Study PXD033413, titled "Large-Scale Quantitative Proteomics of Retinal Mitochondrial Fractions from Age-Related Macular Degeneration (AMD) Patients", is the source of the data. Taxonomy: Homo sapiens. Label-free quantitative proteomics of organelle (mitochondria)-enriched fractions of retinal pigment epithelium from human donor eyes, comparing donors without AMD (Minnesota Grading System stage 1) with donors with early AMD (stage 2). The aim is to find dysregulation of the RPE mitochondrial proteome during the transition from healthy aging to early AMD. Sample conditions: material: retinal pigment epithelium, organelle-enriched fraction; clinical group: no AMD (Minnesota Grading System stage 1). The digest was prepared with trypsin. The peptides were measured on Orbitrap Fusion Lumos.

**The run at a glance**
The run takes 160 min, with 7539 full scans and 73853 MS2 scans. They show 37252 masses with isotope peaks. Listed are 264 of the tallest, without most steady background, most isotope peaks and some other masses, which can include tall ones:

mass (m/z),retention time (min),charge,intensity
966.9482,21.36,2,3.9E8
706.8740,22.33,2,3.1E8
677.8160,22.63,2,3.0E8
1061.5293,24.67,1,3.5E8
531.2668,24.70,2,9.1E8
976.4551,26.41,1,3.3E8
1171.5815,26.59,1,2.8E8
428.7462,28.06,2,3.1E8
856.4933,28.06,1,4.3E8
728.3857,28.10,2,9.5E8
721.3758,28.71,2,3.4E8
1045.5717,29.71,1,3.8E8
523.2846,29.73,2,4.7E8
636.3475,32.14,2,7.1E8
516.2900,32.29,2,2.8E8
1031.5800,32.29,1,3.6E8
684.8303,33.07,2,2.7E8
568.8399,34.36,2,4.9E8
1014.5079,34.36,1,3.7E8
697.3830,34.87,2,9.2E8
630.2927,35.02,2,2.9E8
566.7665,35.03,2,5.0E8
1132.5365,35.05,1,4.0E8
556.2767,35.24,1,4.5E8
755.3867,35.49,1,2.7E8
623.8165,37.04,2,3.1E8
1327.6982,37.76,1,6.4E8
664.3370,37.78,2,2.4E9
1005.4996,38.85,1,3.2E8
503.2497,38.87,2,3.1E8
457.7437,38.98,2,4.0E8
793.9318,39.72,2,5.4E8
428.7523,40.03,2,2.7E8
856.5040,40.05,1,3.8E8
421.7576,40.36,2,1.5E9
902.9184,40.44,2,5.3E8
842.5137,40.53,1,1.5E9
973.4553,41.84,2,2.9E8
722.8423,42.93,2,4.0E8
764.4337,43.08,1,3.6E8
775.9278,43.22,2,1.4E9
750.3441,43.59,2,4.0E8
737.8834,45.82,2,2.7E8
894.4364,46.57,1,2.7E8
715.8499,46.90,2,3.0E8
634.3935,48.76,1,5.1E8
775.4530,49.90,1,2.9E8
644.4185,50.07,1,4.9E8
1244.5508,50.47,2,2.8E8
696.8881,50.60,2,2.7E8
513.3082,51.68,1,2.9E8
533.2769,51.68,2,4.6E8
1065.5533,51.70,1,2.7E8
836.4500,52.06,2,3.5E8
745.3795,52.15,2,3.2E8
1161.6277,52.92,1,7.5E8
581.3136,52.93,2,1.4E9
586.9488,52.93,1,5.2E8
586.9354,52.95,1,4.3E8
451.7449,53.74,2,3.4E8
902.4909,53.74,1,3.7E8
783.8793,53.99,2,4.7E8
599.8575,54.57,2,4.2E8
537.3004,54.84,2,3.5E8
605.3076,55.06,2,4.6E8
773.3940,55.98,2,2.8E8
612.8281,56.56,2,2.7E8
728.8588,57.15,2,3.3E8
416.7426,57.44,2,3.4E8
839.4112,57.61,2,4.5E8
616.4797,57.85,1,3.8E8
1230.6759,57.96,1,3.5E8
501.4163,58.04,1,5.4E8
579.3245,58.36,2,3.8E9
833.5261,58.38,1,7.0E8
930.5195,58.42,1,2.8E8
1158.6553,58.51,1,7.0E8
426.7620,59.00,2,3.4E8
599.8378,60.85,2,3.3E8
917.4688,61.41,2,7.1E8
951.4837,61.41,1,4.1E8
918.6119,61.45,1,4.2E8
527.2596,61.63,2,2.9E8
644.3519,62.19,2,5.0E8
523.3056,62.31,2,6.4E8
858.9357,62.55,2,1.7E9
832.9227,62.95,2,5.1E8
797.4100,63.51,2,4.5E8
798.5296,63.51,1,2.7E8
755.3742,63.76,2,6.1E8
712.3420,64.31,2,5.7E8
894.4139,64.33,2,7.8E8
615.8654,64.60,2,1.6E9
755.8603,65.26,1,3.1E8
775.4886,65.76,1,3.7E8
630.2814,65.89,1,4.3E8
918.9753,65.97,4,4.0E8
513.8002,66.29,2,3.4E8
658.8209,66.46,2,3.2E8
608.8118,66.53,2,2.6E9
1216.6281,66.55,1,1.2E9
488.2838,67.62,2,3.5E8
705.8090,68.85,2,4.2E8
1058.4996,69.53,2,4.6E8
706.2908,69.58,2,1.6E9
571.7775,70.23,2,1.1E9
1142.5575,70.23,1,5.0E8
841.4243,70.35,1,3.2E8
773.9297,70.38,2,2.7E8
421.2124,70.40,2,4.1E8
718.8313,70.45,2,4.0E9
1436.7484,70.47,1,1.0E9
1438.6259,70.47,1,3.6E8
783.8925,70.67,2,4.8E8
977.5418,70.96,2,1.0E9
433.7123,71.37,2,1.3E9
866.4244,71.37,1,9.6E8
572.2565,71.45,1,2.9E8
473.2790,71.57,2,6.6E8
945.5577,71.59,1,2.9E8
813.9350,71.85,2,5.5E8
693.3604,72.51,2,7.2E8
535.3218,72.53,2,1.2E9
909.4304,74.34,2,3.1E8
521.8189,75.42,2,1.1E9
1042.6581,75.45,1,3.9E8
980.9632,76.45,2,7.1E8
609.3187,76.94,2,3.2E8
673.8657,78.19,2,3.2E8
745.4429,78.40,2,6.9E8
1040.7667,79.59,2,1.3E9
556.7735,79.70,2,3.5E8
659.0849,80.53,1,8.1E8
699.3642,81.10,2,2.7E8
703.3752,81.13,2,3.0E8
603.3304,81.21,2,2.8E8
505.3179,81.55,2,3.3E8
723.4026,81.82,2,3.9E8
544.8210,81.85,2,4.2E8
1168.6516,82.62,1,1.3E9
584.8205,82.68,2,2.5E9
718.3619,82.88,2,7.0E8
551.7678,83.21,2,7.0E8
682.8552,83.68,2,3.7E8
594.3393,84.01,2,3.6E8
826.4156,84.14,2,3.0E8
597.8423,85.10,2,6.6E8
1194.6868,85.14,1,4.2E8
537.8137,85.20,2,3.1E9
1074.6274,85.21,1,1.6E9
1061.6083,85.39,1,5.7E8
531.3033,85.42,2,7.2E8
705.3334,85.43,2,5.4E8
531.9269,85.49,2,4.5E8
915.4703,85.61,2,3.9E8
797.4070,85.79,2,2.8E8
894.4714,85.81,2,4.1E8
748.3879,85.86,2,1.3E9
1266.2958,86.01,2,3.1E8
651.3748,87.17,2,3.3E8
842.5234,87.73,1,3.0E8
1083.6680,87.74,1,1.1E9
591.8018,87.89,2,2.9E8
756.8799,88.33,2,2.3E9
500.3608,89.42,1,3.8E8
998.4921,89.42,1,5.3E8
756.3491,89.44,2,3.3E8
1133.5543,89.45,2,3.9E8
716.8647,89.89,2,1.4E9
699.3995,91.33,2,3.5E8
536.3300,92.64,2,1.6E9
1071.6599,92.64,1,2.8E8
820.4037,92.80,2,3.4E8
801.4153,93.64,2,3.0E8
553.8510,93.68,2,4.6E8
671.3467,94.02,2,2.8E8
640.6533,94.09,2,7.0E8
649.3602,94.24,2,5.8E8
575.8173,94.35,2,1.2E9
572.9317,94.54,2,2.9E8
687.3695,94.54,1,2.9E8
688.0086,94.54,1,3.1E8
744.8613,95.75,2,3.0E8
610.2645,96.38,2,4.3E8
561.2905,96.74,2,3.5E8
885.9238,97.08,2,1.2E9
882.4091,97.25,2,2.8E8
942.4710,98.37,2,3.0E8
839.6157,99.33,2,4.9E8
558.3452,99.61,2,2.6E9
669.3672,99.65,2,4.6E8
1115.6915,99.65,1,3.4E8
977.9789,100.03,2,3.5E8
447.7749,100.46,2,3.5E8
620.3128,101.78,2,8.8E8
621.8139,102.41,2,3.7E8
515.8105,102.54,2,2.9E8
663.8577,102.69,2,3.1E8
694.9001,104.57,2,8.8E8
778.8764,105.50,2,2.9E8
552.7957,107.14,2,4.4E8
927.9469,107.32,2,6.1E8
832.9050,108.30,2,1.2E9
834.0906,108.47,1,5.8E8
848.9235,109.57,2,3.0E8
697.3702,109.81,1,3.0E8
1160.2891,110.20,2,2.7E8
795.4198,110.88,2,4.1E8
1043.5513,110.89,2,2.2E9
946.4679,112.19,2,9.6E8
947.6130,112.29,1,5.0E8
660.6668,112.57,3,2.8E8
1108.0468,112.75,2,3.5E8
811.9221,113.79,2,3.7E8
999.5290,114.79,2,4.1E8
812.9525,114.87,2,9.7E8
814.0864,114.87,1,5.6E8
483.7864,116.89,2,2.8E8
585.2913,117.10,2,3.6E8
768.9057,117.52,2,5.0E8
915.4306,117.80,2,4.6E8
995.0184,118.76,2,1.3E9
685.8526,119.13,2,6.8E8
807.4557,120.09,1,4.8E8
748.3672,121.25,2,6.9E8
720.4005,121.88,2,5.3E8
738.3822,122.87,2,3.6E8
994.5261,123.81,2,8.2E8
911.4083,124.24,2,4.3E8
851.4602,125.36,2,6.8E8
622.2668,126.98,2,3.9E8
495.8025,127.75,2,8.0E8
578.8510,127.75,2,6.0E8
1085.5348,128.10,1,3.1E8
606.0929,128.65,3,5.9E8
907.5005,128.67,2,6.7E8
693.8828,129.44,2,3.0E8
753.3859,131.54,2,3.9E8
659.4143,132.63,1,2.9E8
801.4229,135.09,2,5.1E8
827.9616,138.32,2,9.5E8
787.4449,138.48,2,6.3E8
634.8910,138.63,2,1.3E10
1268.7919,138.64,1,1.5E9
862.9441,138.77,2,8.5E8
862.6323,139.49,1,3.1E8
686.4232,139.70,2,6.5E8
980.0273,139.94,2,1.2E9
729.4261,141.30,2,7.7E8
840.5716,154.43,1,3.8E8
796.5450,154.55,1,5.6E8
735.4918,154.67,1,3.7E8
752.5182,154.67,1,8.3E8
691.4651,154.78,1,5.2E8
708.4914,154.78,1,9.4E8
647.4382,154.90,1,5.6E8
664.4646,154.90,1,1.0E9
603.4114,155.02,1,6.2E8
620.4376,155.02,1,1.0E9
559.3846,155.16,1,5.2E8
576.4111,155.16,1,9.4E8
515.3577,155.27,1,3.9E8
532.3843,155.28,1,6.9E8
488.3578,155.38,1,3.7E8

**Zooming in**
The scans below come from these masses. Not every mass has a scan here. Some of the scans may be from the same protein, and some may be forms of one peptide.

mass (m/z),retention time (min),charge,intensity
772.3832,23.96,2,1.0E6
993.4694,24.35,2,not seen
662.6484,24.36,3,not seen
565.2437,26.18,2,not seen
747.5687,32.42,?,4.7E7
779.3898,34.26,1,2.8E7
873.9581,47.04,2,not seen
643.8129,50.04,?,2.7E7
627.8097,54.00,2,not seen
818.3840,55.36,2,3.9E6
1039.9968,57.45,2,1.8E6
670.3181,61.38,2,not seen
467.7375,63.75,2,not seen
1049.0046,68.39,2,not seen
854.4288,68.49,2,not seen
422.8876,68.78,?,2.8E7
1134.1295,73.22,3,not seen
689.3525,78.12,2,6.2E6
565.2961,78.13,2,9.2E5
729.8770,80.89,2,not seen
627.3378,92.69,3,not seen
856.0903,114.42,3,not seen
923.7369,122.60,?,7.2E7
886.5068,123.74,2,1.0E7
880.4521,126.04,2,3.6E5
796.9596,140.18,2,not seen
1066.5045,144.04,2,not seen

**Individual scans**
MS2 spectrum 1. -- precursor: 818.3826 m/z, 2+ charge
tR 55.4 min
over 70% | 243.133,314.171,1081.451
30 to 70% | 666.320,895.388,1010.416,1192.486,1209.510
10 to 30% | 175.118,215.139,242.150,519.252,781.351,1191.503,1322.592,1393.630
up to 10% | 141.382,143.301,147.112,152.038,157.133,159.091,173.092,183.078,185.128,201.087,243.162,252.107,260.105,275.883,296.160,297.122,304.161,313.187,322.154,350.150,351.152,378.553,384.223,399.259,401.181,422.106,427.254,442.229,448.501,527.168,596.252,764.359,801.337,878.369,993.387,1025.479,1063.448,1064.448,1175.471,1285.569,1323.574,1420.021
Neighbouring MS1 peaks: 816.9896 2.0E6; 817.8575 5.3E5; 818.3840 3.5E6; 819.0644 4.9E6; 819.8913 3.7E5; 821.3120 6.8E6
Peak identities: internal-AL-CO = 157.133 | internal-EA-CO = 173.092 | y(1) = 175.118 | internal-EA-H2O = 183.078 | internal-AL = 185.128 | internal-EA = 201.087 | a(2) = 215.139 | internal-LQ = 242.150 | b(2) = 243.133 | b(3)-H2O = 296.160 | y(2) = 304.161 | internal-ALQ = 313.187 | b(3) = 314.171 | internal-ALQA = 384.223 | a(4) = 399.259 | y(3)-NH3 = 401.181 | b(4) = 427.254 | internal-EALQ = 442.229 | y(4) = 519.252 | y(10)-H2O++ = 596.252 | y(5) = 666.320 | y(6) = 781.351 | y(7)-NH3 = 878.369 | y(7) = 895.388 | y(8)-NH3 = 993.387 | y(8) = 1010.416 | y(9)-H2O = 1063.448 | y(9)-H2O M+1 = 1064.448 | y(9) = 1081.451 | y(10)-H2O = 1191.503 | y(10)-NH3 = 1192.486 | y(10) = 1209.510 | y(11) = 1322.592 | y(12) = 1393.630
What it could be: {"IEALQADNDFTNER": "very strong, 99%"}
Protein: Sarcolemmal membrane-associated protein (SLMAP, Q14BN4)

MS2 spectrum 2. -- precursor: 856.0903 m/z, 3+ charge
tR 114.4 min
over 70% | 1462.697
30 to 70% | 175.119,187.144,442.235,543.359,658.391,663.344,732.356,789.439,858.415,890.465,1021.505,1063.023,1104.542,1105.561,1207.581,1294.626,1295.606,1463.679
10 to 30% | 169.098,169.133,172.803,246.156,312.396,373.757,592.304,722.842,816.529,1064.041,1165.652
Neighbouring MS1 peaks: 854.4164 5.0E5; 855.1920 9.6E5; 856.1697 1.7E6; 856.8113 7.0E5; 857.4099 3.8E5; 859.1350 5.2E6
Peak identities: internal-AP = 169.098 | y(1) = 175.119 | y(2) = 246.156 | b(5) = 442.235 | y(5) = 543.359 | y(6) = 658.391 | y(14)-H2O++ = 722.842 | y(7) = 789.439 | y(8) = 890.465 | y(9) = 1021.505 | y(22)++ = 1063.023 | y(11) = 1207.581 | y(12) = 1294.626 | y(14) = 1462.697
What it could be: {"SGTPVPPPSAAAAPASGEMTMDALLAR": "strong, 90%"}
Protein: Ankyrin repeat and LEM domain-containing protein 2 (ANKLE2, Q86XL3)

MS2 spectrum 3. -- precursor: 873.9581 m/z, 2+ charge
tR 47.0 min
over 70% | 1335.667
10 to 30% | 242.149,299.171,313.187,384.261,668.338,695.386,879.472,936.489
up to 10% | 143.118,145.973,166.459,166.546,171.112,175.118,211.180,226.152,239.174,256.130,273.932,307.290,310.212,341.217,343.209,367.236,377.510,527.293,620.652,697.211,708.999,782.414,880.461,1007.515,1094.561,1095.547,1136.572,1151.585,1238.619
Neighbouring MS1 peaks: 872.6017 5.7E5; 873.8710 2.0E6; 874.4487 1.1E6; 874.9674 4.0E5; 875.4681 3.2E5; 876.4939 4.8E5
Peak identities: a(2) = 143.118 | b(2) = 171.112 | y(1) = 175.118 | b(3) = 242.149 | internal-SPA = 256.130 | b(4) = 299.171 | internal-VAGL = 341.217 | y(3) = 343.209 | y(5) = 527.293 | y(15)++ = 668.338 | y(7) = 695.386 | y(8) = 782.414 | y(9) = 879.472 | y(10) = 936.489 | y(11) = 1007.515 | y(12) = 1094.561 | y(13) = 1151.585 | y(14) = 1238.619 | y(15) = 1335.667
What it could be: {"AVAGLPSGSAGPSPAPSPAR": "very strong, 99%"}
Protein: Caskin-1 (CASKIN1, Q8WXD9)

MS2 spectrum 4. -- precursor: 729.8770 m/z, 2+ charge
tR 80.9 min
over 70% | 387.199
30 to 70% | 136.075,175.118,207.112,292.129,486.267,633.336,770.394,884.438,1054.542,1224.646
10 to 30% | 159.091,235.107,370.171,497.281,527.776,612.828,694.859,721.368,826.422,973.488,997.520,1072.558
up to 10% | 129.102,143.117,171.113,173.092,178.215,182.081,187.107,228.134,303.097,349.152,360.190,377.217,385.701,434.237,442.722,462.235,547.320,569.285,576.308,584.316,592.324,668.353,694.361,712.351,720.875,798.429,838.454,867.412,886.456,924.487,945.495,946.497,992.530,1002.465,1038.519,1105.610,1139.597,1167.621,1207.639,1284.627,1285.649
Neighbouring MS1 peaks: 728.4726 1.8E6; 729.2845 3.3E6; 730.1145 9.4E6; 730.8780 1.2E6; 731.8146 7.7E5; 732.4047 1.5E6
Peak identities: y(1) = 175.118 | b(3) = 292.129 | b(4) = 349.152 | a(5) = 434.237 | b(5) = 462.235 | y(10)++ = 584.316 | parent-H2O++ = 720.875 | parent-NH3++ = 721.368 | y(8) = 997.520 | y(10) = 1167.621 | b(12) = 1284.627
What it could be: {"GSFGLHAQPEFLR": "moderate, 80%"}
Protein: Membrane-associated phosphatidylinositol transfer protein 3 (PITPNM3, Q9BZ71), if the peptide is right

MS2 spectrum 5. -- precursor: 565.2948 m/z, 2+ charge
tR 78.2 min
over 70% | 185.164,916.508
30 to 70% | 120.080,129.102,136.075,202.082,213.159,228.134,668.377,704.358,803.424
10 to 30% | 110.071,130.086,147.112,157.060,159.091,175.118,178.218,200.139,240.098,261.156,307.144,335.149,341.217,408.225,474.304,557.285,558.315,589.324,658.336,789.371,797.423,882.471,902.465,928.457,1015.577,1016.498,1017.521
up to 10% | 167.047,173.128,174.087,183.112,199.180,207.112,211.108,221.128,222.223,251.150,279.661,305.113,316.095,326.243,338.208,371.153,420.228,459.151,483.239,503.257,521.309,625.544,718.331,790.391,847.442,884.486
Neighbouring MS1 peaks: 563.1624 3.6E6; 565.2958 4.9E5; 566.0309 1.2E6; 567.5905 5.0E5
Peak identities: imm(H) = 110.071 | y(1)-H2O = 129.102 | y(1)-NH3 = 130.086 | y(1) = 147.112 | a(2) = 200.139 | b(2)-NH3 = 211.108 | b(2) = 228.134 | y(2) = 307.144 | b(3) = 341.217 | y(3) = 420.228 | b(8)-H2O++ = 483.239 | y(4) = 557.285 | y(5) = 658.336 | y(6) = 789.371 | y(7) = 902.465 | y(8) = 1016.498
What it could be: {"INLMTHIC(+57.02)K": "very strong, 99%"}
Protein: V-type proton ATPase subunit H (ATP6V1H, Q9UI12)

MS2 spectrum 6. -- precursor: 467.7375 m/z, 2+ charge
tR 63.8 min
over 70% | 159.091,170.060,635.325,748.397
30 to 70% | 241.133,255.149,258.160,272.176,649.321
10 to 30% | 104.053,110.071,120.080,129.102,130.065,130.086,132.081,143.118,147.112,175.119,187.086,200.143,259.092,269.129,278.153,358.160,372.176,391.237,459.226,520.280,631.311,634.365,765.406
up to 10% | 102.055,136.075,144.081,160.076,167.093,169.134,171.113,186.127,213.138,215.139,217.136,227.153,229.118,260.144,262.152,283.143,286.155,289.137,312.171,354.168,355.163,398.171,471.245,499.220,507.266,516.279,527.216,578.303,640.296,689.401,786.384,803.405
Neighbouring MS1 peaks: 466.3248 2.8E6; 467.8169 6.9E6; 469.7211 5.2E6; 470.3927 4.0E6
Peak identities: imm(E) = 102.055 | imm(M) = 104.053 | y(1)-H2O = 129.102 | y(1)-NH3 = 130.086 | y(1) = 147.112 | imm(W) = 159.091 | a(2) = 258.160 | y(2)-H2O = 260.144 | y(2) = 278.153 | b(2) = 286.155 | internal-EEL-H2O = 354.168 | internal-VEE = 358.160 | internal-EEL = 372.176 | y(3) = 391.237 | parent-NH3++ = 459.226 | internal-VEEL = 471.245 | y(4) = 520.280 | y(5)-H2O = 631.311 | y(5) = 649.321 | y(6) = 748.397
What it could be: {"WVEELMK": "very strong, 99%"}
Protein: Autotaxin (ENPP2, Q13822)

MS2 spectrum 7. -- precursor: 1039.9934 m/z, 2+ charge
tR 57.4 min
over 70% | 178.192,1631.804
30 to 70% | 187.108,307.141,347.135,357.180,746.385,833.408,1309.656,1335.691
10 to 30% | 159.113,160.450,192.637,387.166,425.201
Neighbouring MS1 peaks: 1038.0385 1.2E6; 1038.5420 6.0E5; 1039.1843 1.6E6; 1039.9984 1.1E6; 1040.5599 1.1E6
Peak identities: a(2) = 159.113 | b(2) = 187.108 | b(3) = 347.135 | y(6) = 746.385 | y(7) = 833.408 | y(15) = 1631.804
What it could be: {"SVC(+57.02)TPQNSTSALSFHDLSK": "strong, 90%"}
Protein: Bridge-like lipid transfer protein family member 1 (BLTP1, Q2LD37)

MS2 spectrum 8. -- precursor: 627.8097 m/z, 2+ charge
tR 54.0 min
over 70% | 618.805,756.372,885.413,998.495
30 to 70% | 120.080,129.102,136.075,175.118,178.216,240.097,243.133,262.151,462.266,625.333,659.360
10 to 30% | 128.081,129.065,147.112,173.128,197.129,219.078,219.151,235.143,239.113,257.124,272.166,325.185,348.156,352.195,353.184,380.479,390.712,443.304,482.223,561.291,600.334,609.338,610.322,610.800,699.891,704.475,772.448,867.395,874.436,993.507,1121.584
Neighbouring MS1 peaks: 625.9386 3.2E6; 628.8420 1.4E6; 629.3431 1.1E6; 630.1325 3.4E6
Peak identities: imm(Y) = 136.075 | y(1) = 175.118 | b(2)-H2O = 239.113 | b(2)-NH3 = 240.097 | internal-LE = 243.133 | b(2) = 257.124 | y(2) = 262.151 | b(3)-H2O = 352.195 | b(3)-NH3 = 353.184 | y(4) = 462.266 | b(4)-NH3 = 482.223 | parent-H2O++ = 618.805 | y(5) = 625.333 | y(6) = 756.372 | y(7)-H2O = 867.395 | y(7) = 885.413 | y(8) = 998.495
What it could be: {"QQLEMYSISR": "very strong, 99%"}
Protein: Small integral membrane protein 19 (SMIM19, Q96E16)

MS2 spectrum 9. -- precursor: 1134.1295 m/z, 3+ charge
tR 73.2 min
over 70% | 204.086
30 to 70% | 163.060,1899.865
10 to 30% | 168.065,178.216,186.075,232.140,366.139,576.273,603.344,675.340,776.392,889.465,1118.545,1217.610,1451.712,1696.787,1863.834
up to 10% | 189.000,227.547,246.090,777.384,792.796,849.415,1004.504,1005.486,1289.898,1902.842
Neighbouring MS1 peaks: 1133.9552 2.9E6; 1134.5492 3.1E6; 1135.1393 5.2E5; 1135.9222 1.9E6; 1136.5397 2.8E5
Peak identities: HexNAc-2H2O oxonium = 168.065 | HexNAc-H2O oxonium = 186.075 | HexNAc oxonium = 204.086 | y(2) = 232.140 | b(2) = 246.090 | HexHexNAc oxonium = 366.139 | y(5) = 576.273 | y(6) = 675.340 | y(7) = 776.392 | y(8) = 889.465 | y(9) = 1004.504 | y(10) = 1118.545 | y(11) = 1217.610 | y(13) = 1451.712 | Y0 = 1696.787 | Y1 = 1899.865
What it could be: {"N(+1702.58)MSFVNDLTVTQDGR at M+1": "strong, 90%"}
Protein: Adipocyte plasma membrane-associated protein (APMAP, Q9HDC9)

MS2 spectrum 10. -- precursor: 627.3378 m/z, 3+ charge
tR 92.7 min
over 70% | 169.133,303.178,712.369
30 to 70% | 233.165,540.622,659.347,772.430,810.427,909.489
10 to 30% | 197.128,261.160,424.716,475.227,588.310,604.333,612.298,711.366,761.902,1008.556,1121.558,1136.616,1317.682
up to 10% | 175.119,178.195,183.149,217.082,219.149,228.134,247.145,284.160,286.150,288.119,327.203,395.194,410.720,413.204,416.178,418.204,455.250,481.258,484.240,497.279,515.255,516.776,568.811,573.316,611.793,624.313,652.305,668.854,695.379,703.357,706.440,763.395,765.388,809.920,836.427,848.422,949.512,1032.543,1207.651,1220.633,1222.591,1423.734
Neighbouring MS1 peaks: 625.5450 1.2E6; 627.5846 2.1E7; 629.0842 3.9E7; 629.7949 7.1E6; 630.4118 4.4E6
Peak identities: internal-PV-CO = 169.133 | y(1) = 175.119 | internal-PV = 197.128 | internal-SE = 217.082 | internal-QV = 228.134 | a(2) = 233.165 | b(2) = 261.160 | internal-PVS = 284.160 | y(2)-NH3 = 286.150 | internal-SEA = 288.119 | y(2) = 303.178 | internal-PVSE = 413.204 | internal-SEAQ = 416.178 | y(3) = 418.204 | y(8)++ = 455.250 | y(4) = 475.227 | internal-PVSEA = 484.240 | y(15)+++ = 540.622 | y(10)++ = 568.811 | y(5) = 588.310 | y(11)++ = 604.333 | internal-PVSEAQ = 612.298 | y(6) = 659.347 | y(12)++ = 668.854 | y(13)-H2O++ = 703.357 | y(13)++ = 712.369 | y(14)++ = 761.902 | y(7) = 772.430 | y(15)++ = 810.427 | y(8) = 909.489 | y(9) = 1008.556 | y(10) = 1136.616 | y(11) = 1207.651 | y(13) = 1423.734
What it could be: {"LFPVSEAQVHLALGDQR": "very strong, 99%"}
Protein: Intercellular adhesion molecule 1 (ICAM1, P05362)

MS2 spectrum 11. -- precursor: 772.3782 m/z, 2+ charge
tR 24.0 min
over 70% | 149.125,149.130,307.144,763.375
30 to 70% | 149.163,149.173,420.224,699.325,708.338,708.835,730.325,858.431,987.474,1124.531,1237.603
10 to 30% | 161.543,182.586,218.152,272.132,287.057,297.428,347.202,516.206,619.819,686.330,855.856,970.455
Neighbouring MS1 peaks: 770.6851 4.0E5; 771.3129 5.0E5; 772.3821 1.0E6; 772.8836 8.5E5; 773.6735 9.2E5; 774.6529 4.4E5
Peak identities: b(2) = 272.132 | y(2) = 307.144 | y(3) = 420.224 | b(4) = 516.206 | y(5) = 686.330 | b(11)++ = 699.325 | b(6) = 730.325 | parent-H2O++ = 763.375 | b(7) = 858.431 | b(8)-NH3 = 970.455 | b(8) = 987.474 | b(9) = 1124.531 | b(10) = 1237.603
What it could be: {"RDDETIKEHLC(+57.02)K": "very strong, 99%"}
Protein: Lipid droplet-associated hydrolase (LDAH, Q9H6V9)

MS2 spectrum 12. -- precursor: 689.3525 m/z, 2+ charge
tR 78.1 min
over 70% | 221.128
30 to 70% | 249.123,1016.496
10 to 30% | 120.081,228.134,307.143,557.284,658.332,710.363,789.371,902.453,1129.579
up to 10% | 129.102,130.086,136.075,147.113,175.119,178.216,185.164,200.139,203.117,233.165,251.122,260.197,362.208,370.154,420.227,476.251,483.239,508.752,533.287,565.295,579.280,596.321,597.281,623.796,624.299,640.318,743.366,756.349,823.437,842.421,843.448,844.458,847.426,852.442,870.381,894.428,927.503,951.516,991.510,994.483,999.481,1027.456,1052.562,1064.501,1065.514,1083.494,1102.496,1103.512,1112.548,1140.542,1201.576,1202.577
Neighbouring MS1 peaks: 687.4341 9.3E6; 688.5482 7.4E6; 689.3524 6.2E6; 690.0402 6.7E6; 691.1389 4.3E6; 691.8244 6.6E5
Against scan 5, the neutral mass is about 248.12 Da heavier. Recurring here: that scan's y(1), y(2), y(3), y(4), y(5), y(6), y(7) and y(8). Moved by the same mass: that scan's b(2) to 476.251 (b(4) here).
Peak identities: imm(F) = 120.081 | y(1)-H2O = 129.102 | y(1)-NH3 = 130.086 | y(1) = 147.113 | internal-IN-CO = 200.139 | a(2) = 221.128 | internal-IN = 228.134 | b(2) = 249.123 | y(2) = 307.143 | b(3) = 362.208 | internal-MTH = 370.154 | y(3) = 420.227 | b(4) = 476.251 | internal-LMTH = 483.239 | y(8)++ = 508.752 | y(4) = 557.284 | y(9)++ = 565.295 | y(5)-H2O = 640.318 | y(5) = 658.332 | y(6) = 789.371 | y(7) = 902.453 | y(8)-NH3 = 999.481 | y(8) = 1016.496 | y(9)-NH3 = 1112.548 | y(9) = 1129.579
What it could be: {"TFINLMTHIC(+57.02)K": "very strong, 99%"}
Protein: V-type proton ATPase subunit H (ATP6V1H, Q9UI12)

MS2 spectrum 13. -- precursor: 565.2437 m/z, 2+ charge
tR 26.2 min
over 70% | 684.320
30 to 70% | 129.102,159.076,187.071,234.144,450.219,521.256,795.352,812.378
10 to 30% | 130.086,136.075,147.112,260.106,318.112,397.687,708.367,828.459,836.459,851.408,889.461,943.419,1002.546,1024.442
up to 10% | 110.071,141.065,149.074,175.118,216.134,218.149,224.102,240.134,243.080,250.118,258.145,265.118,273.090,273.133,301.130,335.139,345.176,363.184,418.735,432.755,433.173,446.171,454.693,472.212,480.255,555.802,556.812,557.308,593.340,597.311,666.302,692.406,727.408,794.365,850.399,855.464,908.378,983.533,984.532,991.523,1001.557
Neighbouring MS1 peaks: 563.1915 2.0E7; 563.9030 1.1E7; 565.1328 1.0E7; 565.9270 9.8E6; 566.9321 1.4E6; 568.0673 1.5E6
Peak identities: y(1)-H2O = 129.102 | y(1)-NH3 = 130.086 | imm(Y) = 136.075 | y(1) = 147.112 | a(2) = 159.076 | b(2) = 187.071 | y(2)-H2O = 216.134 | y(2) = 234.144 | internal-MQ = 260.106 | b(3) = 318.112 | y(3)-H2O = 345.176 | y(3) = 363.184 | y(7)-H2O++ = 397.687 | b(4) = 446.171 | y(4) = 450.219 | y(8)++ = 472.212 | y(5) = 521.256 | y(6)-H2O = 666.302 | y(6) = 684.320 | y(7)-H2O = 794.365 | y(7)-NH3 = 795.352 | y(7) = 812.378 | y(8) = 943.419
What it could be: {"DAMQYASESK": "very strong, 99%"}
Protein: Clathrin heavy chain 1 (CLTC, Q00610)

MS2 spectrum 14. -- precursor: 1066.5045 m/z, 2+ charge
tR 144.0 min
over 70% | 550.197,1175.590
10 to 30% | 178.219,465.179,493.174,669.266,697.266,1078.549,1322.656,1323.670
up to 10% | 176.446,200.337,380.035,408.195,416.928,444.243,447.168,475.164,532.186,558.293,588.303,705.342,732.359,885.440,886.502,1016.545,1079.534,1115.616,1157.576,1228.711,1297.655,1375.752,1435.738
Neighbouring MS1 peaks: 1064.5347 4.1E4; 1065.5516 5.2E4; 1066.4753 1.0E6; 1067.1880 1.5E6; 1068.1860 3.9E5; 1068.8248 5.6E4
Peak identities: y(4) = 444.243 | a(4) = 465.179 | b(4)-H2O = 475.164 | b(4) = 493.174 | b(5)-H2O = 532.186 | b(5) = 550.197 | internal-PPYLS = 558.293 | y(11)++ = 588.303 | a(6) = 669.266 | b(6) = 697.266 | y(7) = 705.342 | y(10) = 1078.549 | y(11)-H2O = 1157.576 | y(11) = 1175.590 | y(12) = 1322.656 | y(12) M+1 = 1323.670 | y(13) = 1435.738
What it could be: {"(-17.03)-QMSYGFLFPPYLSSSPEAK": "strong, 90%"}
Protein: Autotaxin (ENPP2, Q13822)

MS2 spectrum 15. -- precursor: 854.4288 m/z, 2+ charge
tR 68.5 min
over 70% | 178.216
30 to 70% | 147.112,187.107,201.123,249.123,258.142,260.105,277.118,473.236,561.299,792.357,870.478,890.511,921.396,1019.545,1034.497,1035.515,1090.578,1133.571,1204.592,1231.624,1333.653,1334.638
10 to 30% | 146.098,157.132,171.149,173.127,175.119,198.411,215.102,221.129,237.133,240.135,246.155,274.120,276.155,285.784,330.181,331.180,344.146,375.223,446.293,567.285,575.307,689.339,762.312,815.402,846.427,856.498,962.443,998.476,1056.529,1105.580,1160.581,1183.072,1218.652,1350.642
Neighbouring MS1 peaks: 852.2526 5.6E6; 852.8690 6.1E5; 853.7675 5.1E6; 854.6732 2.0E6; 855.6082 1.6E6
Peak identities: y(1) = 147.112 | y(2)-H2O = 258.142 | y(2) = 276.155 | y(3) = 375.223 | b(10)++ = 567.285 | y(5) = 575.307 | b(7) = 792.357 | b(8) = 921.396 | b(9) = 1034.497 | b(10) = 1133.571 | b(11) = 1204.592 | b(12) = 1333.653
What it could be: {"RGQFSTDELVAEVEK": "very strong, 99%"}
Protein: Clathrin heavy chain 1 (CLTC, Q00610) (or a close relative)

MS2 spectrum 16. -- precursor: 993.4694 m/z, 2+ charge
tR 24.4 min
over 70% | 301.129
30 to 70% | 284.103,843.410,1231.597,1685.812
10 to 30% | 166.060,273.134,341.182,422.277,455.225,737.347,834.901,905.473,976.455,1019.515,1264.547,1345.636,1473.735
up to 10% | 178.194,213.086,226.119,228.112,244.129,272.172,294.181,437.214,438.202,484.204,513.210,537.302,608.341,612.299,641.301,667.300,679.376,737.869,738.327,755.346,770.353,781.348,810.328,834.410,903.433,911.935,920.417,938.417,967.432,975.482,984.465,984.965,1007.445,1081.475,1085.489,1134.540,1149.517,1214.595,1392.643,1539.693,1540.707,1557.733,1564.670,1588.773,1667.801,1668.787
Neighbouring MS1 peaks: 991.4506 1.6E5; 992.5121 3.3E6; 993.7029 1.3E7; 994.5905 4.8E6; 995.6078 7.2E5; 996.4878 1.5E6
Peak identities: internal-PD = 213.086 | internal-DK = 244.129 | a(2) = 273.134 | y(2) = 294.181 | b(2) = 301.129 | internal-PDK = 341.182 | y(3) = 422.277 | internal-PDKN = 455.225 | internal-PEAAD = 484.204 | b(4) = 513.210 | y(4) = 537.302 | y(5) = 608.341 | internal-PEAADK = 612.299 | b(5) = 641.301 | internal-PDKNPD = 667.300 | y(6) = 679.376 | b(6)-NH3 = 738.327 | b(6) = 755.346 | y(15)-H2O++ = 834.410 | y(15)-NH3++ = 834.901 | y(15)++ = 843.410 | y(16)-NH3++ = 903.433 | y(8) = 905.473 | y(16)++ = 911.935 | b(16)++ = 920.417 | b(8) = 967.432 | parent-H2O++ = 984.465 | parent-NH3++ = 984.965 | y(9) = 1019.515 | b(9) = 1081.475 | y(10) = 1134.540 | y(11) = 1231.597 | y(12) = 1345.636 | y(13) = 1473.735 | b(14) = 1564.670 | y(14) = 1588.773 | y(15)-H2O = 1667.801 | y(15)-NH3 = 1668.787 | y(15) = 1685.812
What it could be: {"YHPDKNPDNPEAADKFK": "very strong, 99%"}
Protein: DnaJ homolog subfamily C member 5 (DNAJC5, Q9H3Z4)

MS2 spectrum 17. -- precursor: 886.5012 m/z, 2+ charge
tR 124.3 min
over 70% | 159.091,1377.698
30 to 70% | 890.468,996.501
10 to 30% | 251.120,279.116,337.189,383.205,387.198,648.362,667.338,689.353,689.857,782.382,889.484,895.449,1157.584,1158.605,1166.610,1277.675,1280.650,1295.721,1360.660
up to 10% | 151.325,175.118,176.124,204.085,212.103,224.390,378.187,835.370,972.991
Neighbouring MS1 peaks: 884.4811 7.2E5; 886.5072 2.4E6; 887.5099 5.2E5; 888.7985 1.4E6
Peak identities: no assignments
What it could be: not identified

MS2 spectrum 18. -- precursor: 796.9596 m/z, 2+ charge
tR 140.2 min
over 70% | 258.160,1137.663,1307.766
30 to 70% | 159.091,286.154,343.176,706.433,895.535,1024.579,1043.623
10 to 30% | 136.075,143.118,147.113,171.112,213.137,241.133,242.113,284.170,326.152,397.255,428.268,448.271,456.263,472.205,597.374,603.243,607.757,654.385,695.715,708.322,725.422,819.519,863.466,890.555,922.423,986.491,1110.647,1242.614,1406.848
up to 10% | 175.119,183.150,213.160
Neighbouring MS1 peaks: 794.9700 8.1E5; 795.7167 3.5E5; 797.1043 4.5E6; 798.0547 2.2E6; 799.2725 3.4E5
Peak identities: internal-GI-CO = 143.118 | y(1) = 147.113 | imm(W) = 159.091 | internal-GI = 171.112 | a(2) = 258.160 | y(2) = 284.170 | b(2) = 286.154 | b(3) = 343.176 | y(3) = 397.255 | a(4) = 428.268 | y(8)++ = 448.271 | b(4) = 456.263 | y(5) = 597.374 | y(12)++ = 654.385 | y(6) = 725.422 | y(8) = 895.535 | y(9) = 1024.579 | y(10) = 1137.663 | y(12) = 1307.766 | y(13) = 1406.848
What it could be: {"WVGILEGLQSILHK": "very strong, 99%"}
Protein: Serine/threonine-protein kinase MRCK beta (CDC42BPB, Q9Y5S2)

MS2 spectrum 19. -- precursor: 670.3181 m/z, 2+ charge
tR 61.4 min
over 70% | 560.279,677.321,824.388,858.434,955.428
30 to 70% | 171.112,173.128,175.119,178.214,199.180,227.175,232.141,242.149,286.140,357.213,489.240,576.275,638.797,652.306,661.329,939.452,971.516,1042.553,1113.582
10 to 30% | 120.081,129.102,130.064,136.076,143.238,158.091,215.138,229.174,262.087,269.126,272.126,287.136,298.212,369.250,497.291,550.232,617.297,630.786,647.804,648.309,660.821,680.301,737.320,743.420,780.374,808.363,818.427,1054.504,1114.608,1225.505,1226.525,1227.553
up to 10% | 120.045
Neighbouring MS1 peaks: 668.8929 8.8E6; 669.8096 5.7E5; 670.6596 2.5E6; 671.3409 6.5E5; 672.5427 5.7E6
Peak identities: imm(F) = 120.081 | y(1)-NH3 = 158.091 | b(2) = 171.112 | y(1) = 175.119 | y(2) = 232.141 | internal-GDV = 272.126 | b(3) = 286.140 | y(6) = 576.275 | y(7) = 677.321 | y(8) = 824.388 | y(9) = 955.428 | y(10) = 1054.504
What it could be: {"IGDVMFTGTADGR": "very strong, 99%"}
Protein: Adipocyte plasma membrane-associated protein (APMAP, Q9HDC9)

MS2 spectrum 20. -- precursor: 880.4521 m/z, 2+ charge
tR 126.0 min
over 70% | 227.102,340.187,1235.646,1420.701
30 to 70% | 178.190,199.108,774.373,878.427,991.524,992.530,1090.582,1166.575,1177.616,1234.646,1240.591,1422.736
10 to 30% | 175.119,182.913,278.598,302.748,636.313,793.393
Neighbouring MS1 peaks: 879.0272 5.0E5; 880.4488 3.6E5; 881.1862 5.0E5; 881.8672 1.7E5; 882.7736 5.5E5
Peak identities: y(1) = 175.119 | a(2) = 199.108 | b(2) = 227.102 | b(3) = 340.187 | y(5) = 636.313 | y(7) = 878.427 | y(8) = 991.524 | y(8) M+1 = 992.530 | y(9) = 1090.582 | y(10) = 1177.616 | y(11) = 1234.646 | y(11) M+1 = 1235.646 | y(12) = 1420.701 | b(13) = 1422.736
What it could be: {"PELWGSVLLESNPYR": "very strong, 99%"}
Protein: Clathrin heavy chain 1 (CLTC, Q00610)

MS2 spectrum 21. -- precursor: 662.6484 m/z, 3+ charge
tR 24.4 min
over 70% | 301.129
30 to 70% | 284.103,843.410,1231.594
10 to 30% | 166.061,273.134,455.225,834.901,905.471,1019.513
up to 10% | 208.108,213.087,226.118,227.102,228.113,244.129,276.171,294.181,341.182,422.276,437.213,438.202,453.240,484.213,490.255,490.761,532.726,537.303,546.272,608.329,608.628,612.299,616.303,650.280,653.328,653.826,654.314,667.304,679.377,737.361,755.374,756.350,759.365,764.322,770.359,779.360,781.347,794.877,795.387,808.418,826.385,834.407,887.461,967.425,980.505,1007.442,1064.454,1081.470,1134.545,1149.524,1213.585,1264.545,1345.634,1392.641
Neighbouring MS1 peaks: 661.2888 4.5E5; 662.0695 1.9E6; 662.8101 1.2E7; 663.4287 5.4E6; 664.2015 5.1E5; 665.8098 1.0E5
The same neutral mass as scan 16, at another charge and at about the same time. Shared peaks include scan 16's y(4), y(6), y(8), y(9), y(10), y(11), y(12) and y(15)++.
Peak identities: internal-PD = 213.087 | internal-PE = 227.102 | internal-DK = 244.129 | a(2) = 273.134 | y(2)-H2O = 276.171 | y(2) = 294.181 | b(2) = 301.129 | internal-PDK = 341.182 | y(3) = 422.276 | y(8)++ = 453.240 | internal-PDKN = 455.225 | b(8)++ = 484.213 | b(9)-NH3++ = 532.726 | y(4) = 537.303 | internal-PEAADK = 612.299 | y(11)++ = 616.303 | internal-PDKNPD = 667.304 | y(6) = 679.377 | y(14)++ = 794.877 | y(7) = 808.418 | y(15)-H2O++ = 834.407 | y(15)-NH3++ = 834.901 | y(15)++ = 843.410 | y(8)-H2O = 887.461 | y(8) = 905.471 | b(8) = 967.425 | y(9) = 1019.513 | b(9) = 1081.470 | y(10) = 1134.545 | y(11)-H2O = 1213.585 | y(11) = 1231.594 | y(12) = 1345.634
What it could be: {"YHPDKNPDNPEAADKFK": "very strong, 99%"}
Protein: DnaJ homolog subfamily C member 5 (DNAJC5, Q9H3Z4)

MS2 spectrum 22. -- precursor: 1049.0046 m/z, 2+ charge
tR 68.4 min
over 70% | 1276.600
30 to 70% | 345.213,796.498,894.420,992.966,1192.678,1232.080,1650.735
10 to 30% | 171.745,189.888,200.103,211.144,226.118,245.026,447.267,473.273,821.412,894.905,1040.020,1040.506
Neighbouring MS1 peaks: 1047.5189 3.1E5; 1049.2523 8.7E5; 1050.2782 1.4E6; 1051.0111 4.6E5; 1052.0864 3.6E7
Peak identities: b(2) = 211.144 | b(4) = 447.267 | b(8) = 821.412 | parent-NH3++ = 1040.506 | y(11) = 1276.600 | y(15) = 1650.735
What it could be: {"LPVHGTTDGPEC(+57.02)PTAFLER": "weak, 60%"}
Protein: Bridge-like lipid transfer protein family member 1 (BLTP1, Q2LD37), if the peptide is right

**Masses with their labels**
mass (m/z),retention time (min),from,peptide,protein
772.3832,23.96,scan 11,RDDETIKEHLC(+57.02)K,LDAH
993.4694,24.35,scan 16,YHPDKNPDNPEAADKFK,DNAJC5
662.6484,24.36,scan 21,YHPDKNPDNPEAADKFK,DNAJC5
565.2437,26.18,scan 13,DAMQYASESK,CLTC
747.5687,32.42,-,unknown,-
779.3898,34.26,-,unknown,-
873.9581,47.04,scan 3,AVAGLPSGSAGPSPAPSPAR,CASKIN1
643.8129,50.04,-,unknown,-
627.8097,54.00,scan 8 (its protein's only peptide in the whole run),QQLEMYSISR,SMIM19 (rests on one peptide)
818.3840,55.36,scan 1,IEALQADNDFTNER,SLMAP
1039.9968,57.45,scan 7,SVC(+57.02)TPQNSTSALSFHDLSK,BLTP1
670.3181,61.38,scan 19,IGDVMFTGTADGR,APMAP
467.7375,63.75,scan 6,WVEELMK,ENPP2
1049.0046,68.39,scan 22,LPVHGTTDGPEC(+57.02)PTAFLER (uncertain),"BLTP1, if the peptide is right"
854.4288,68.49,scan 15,RGQFSTDELVAEVEK,CLTC (or a close relative)
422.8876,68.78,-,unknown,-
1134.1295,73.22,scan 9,N(+1702.58)MSFVNDLTVTQDGR at M+1,APMAP
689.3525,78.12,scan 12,TFINLMTHIC(+57.02)K,ATP6V1H
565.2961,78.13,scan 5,INLMTHIC(+57.02)K,ATP6V1H
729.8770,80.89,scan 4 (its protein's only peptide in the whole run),GSFGLHAQPEFLR (uncertain),"PITPNM3, if the peptide is right (rests on one peptide)"
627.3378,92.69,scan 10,LFPVSEAQVHLALGDQR,ICAM1
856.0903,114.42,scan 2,SGTPVPPPSAAAAPASGEMTMDALLAR,ANKLE2
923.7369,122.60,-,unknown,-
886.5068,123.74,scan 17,unknown,-
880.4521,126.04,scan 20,PELWGSVLLESNPYR,CLTC
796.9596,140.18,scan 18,WVGILEGLQSILHK,CDC42BPB
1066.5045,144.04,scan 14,(-17.03)-QMSYGFLFPPYLSSSPEAK,ENPP2

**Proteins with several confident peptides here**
- Scans 5 and 12: 2 peptides of V-type proton ATPase subunit H (ATP6V1H, Q9UI12). These scans cover residues 76-86 of its 483 residues.
- Scans 6 and 14: 2 peptides of Autotaxin (ENPP2, Q13822). These scans cover residues 675-693 and 815-821 of its 863 residues.
- Scans 9 and 19: 2 peptides of Adipocyte plasma membrane-associated protein (APMAP, Q9HDC9). These scans cover residues 108-120 and 196-210 of its 416 residues.
- Scans 13, 15 and 20: 3 peptides of Clathrin heavy chain 1 (CLTC, Q00610). These scans cover residues 837-851, 953-967 and 1536-1545 of its 1675 residues. 1 of the peptides could also come from a close relative.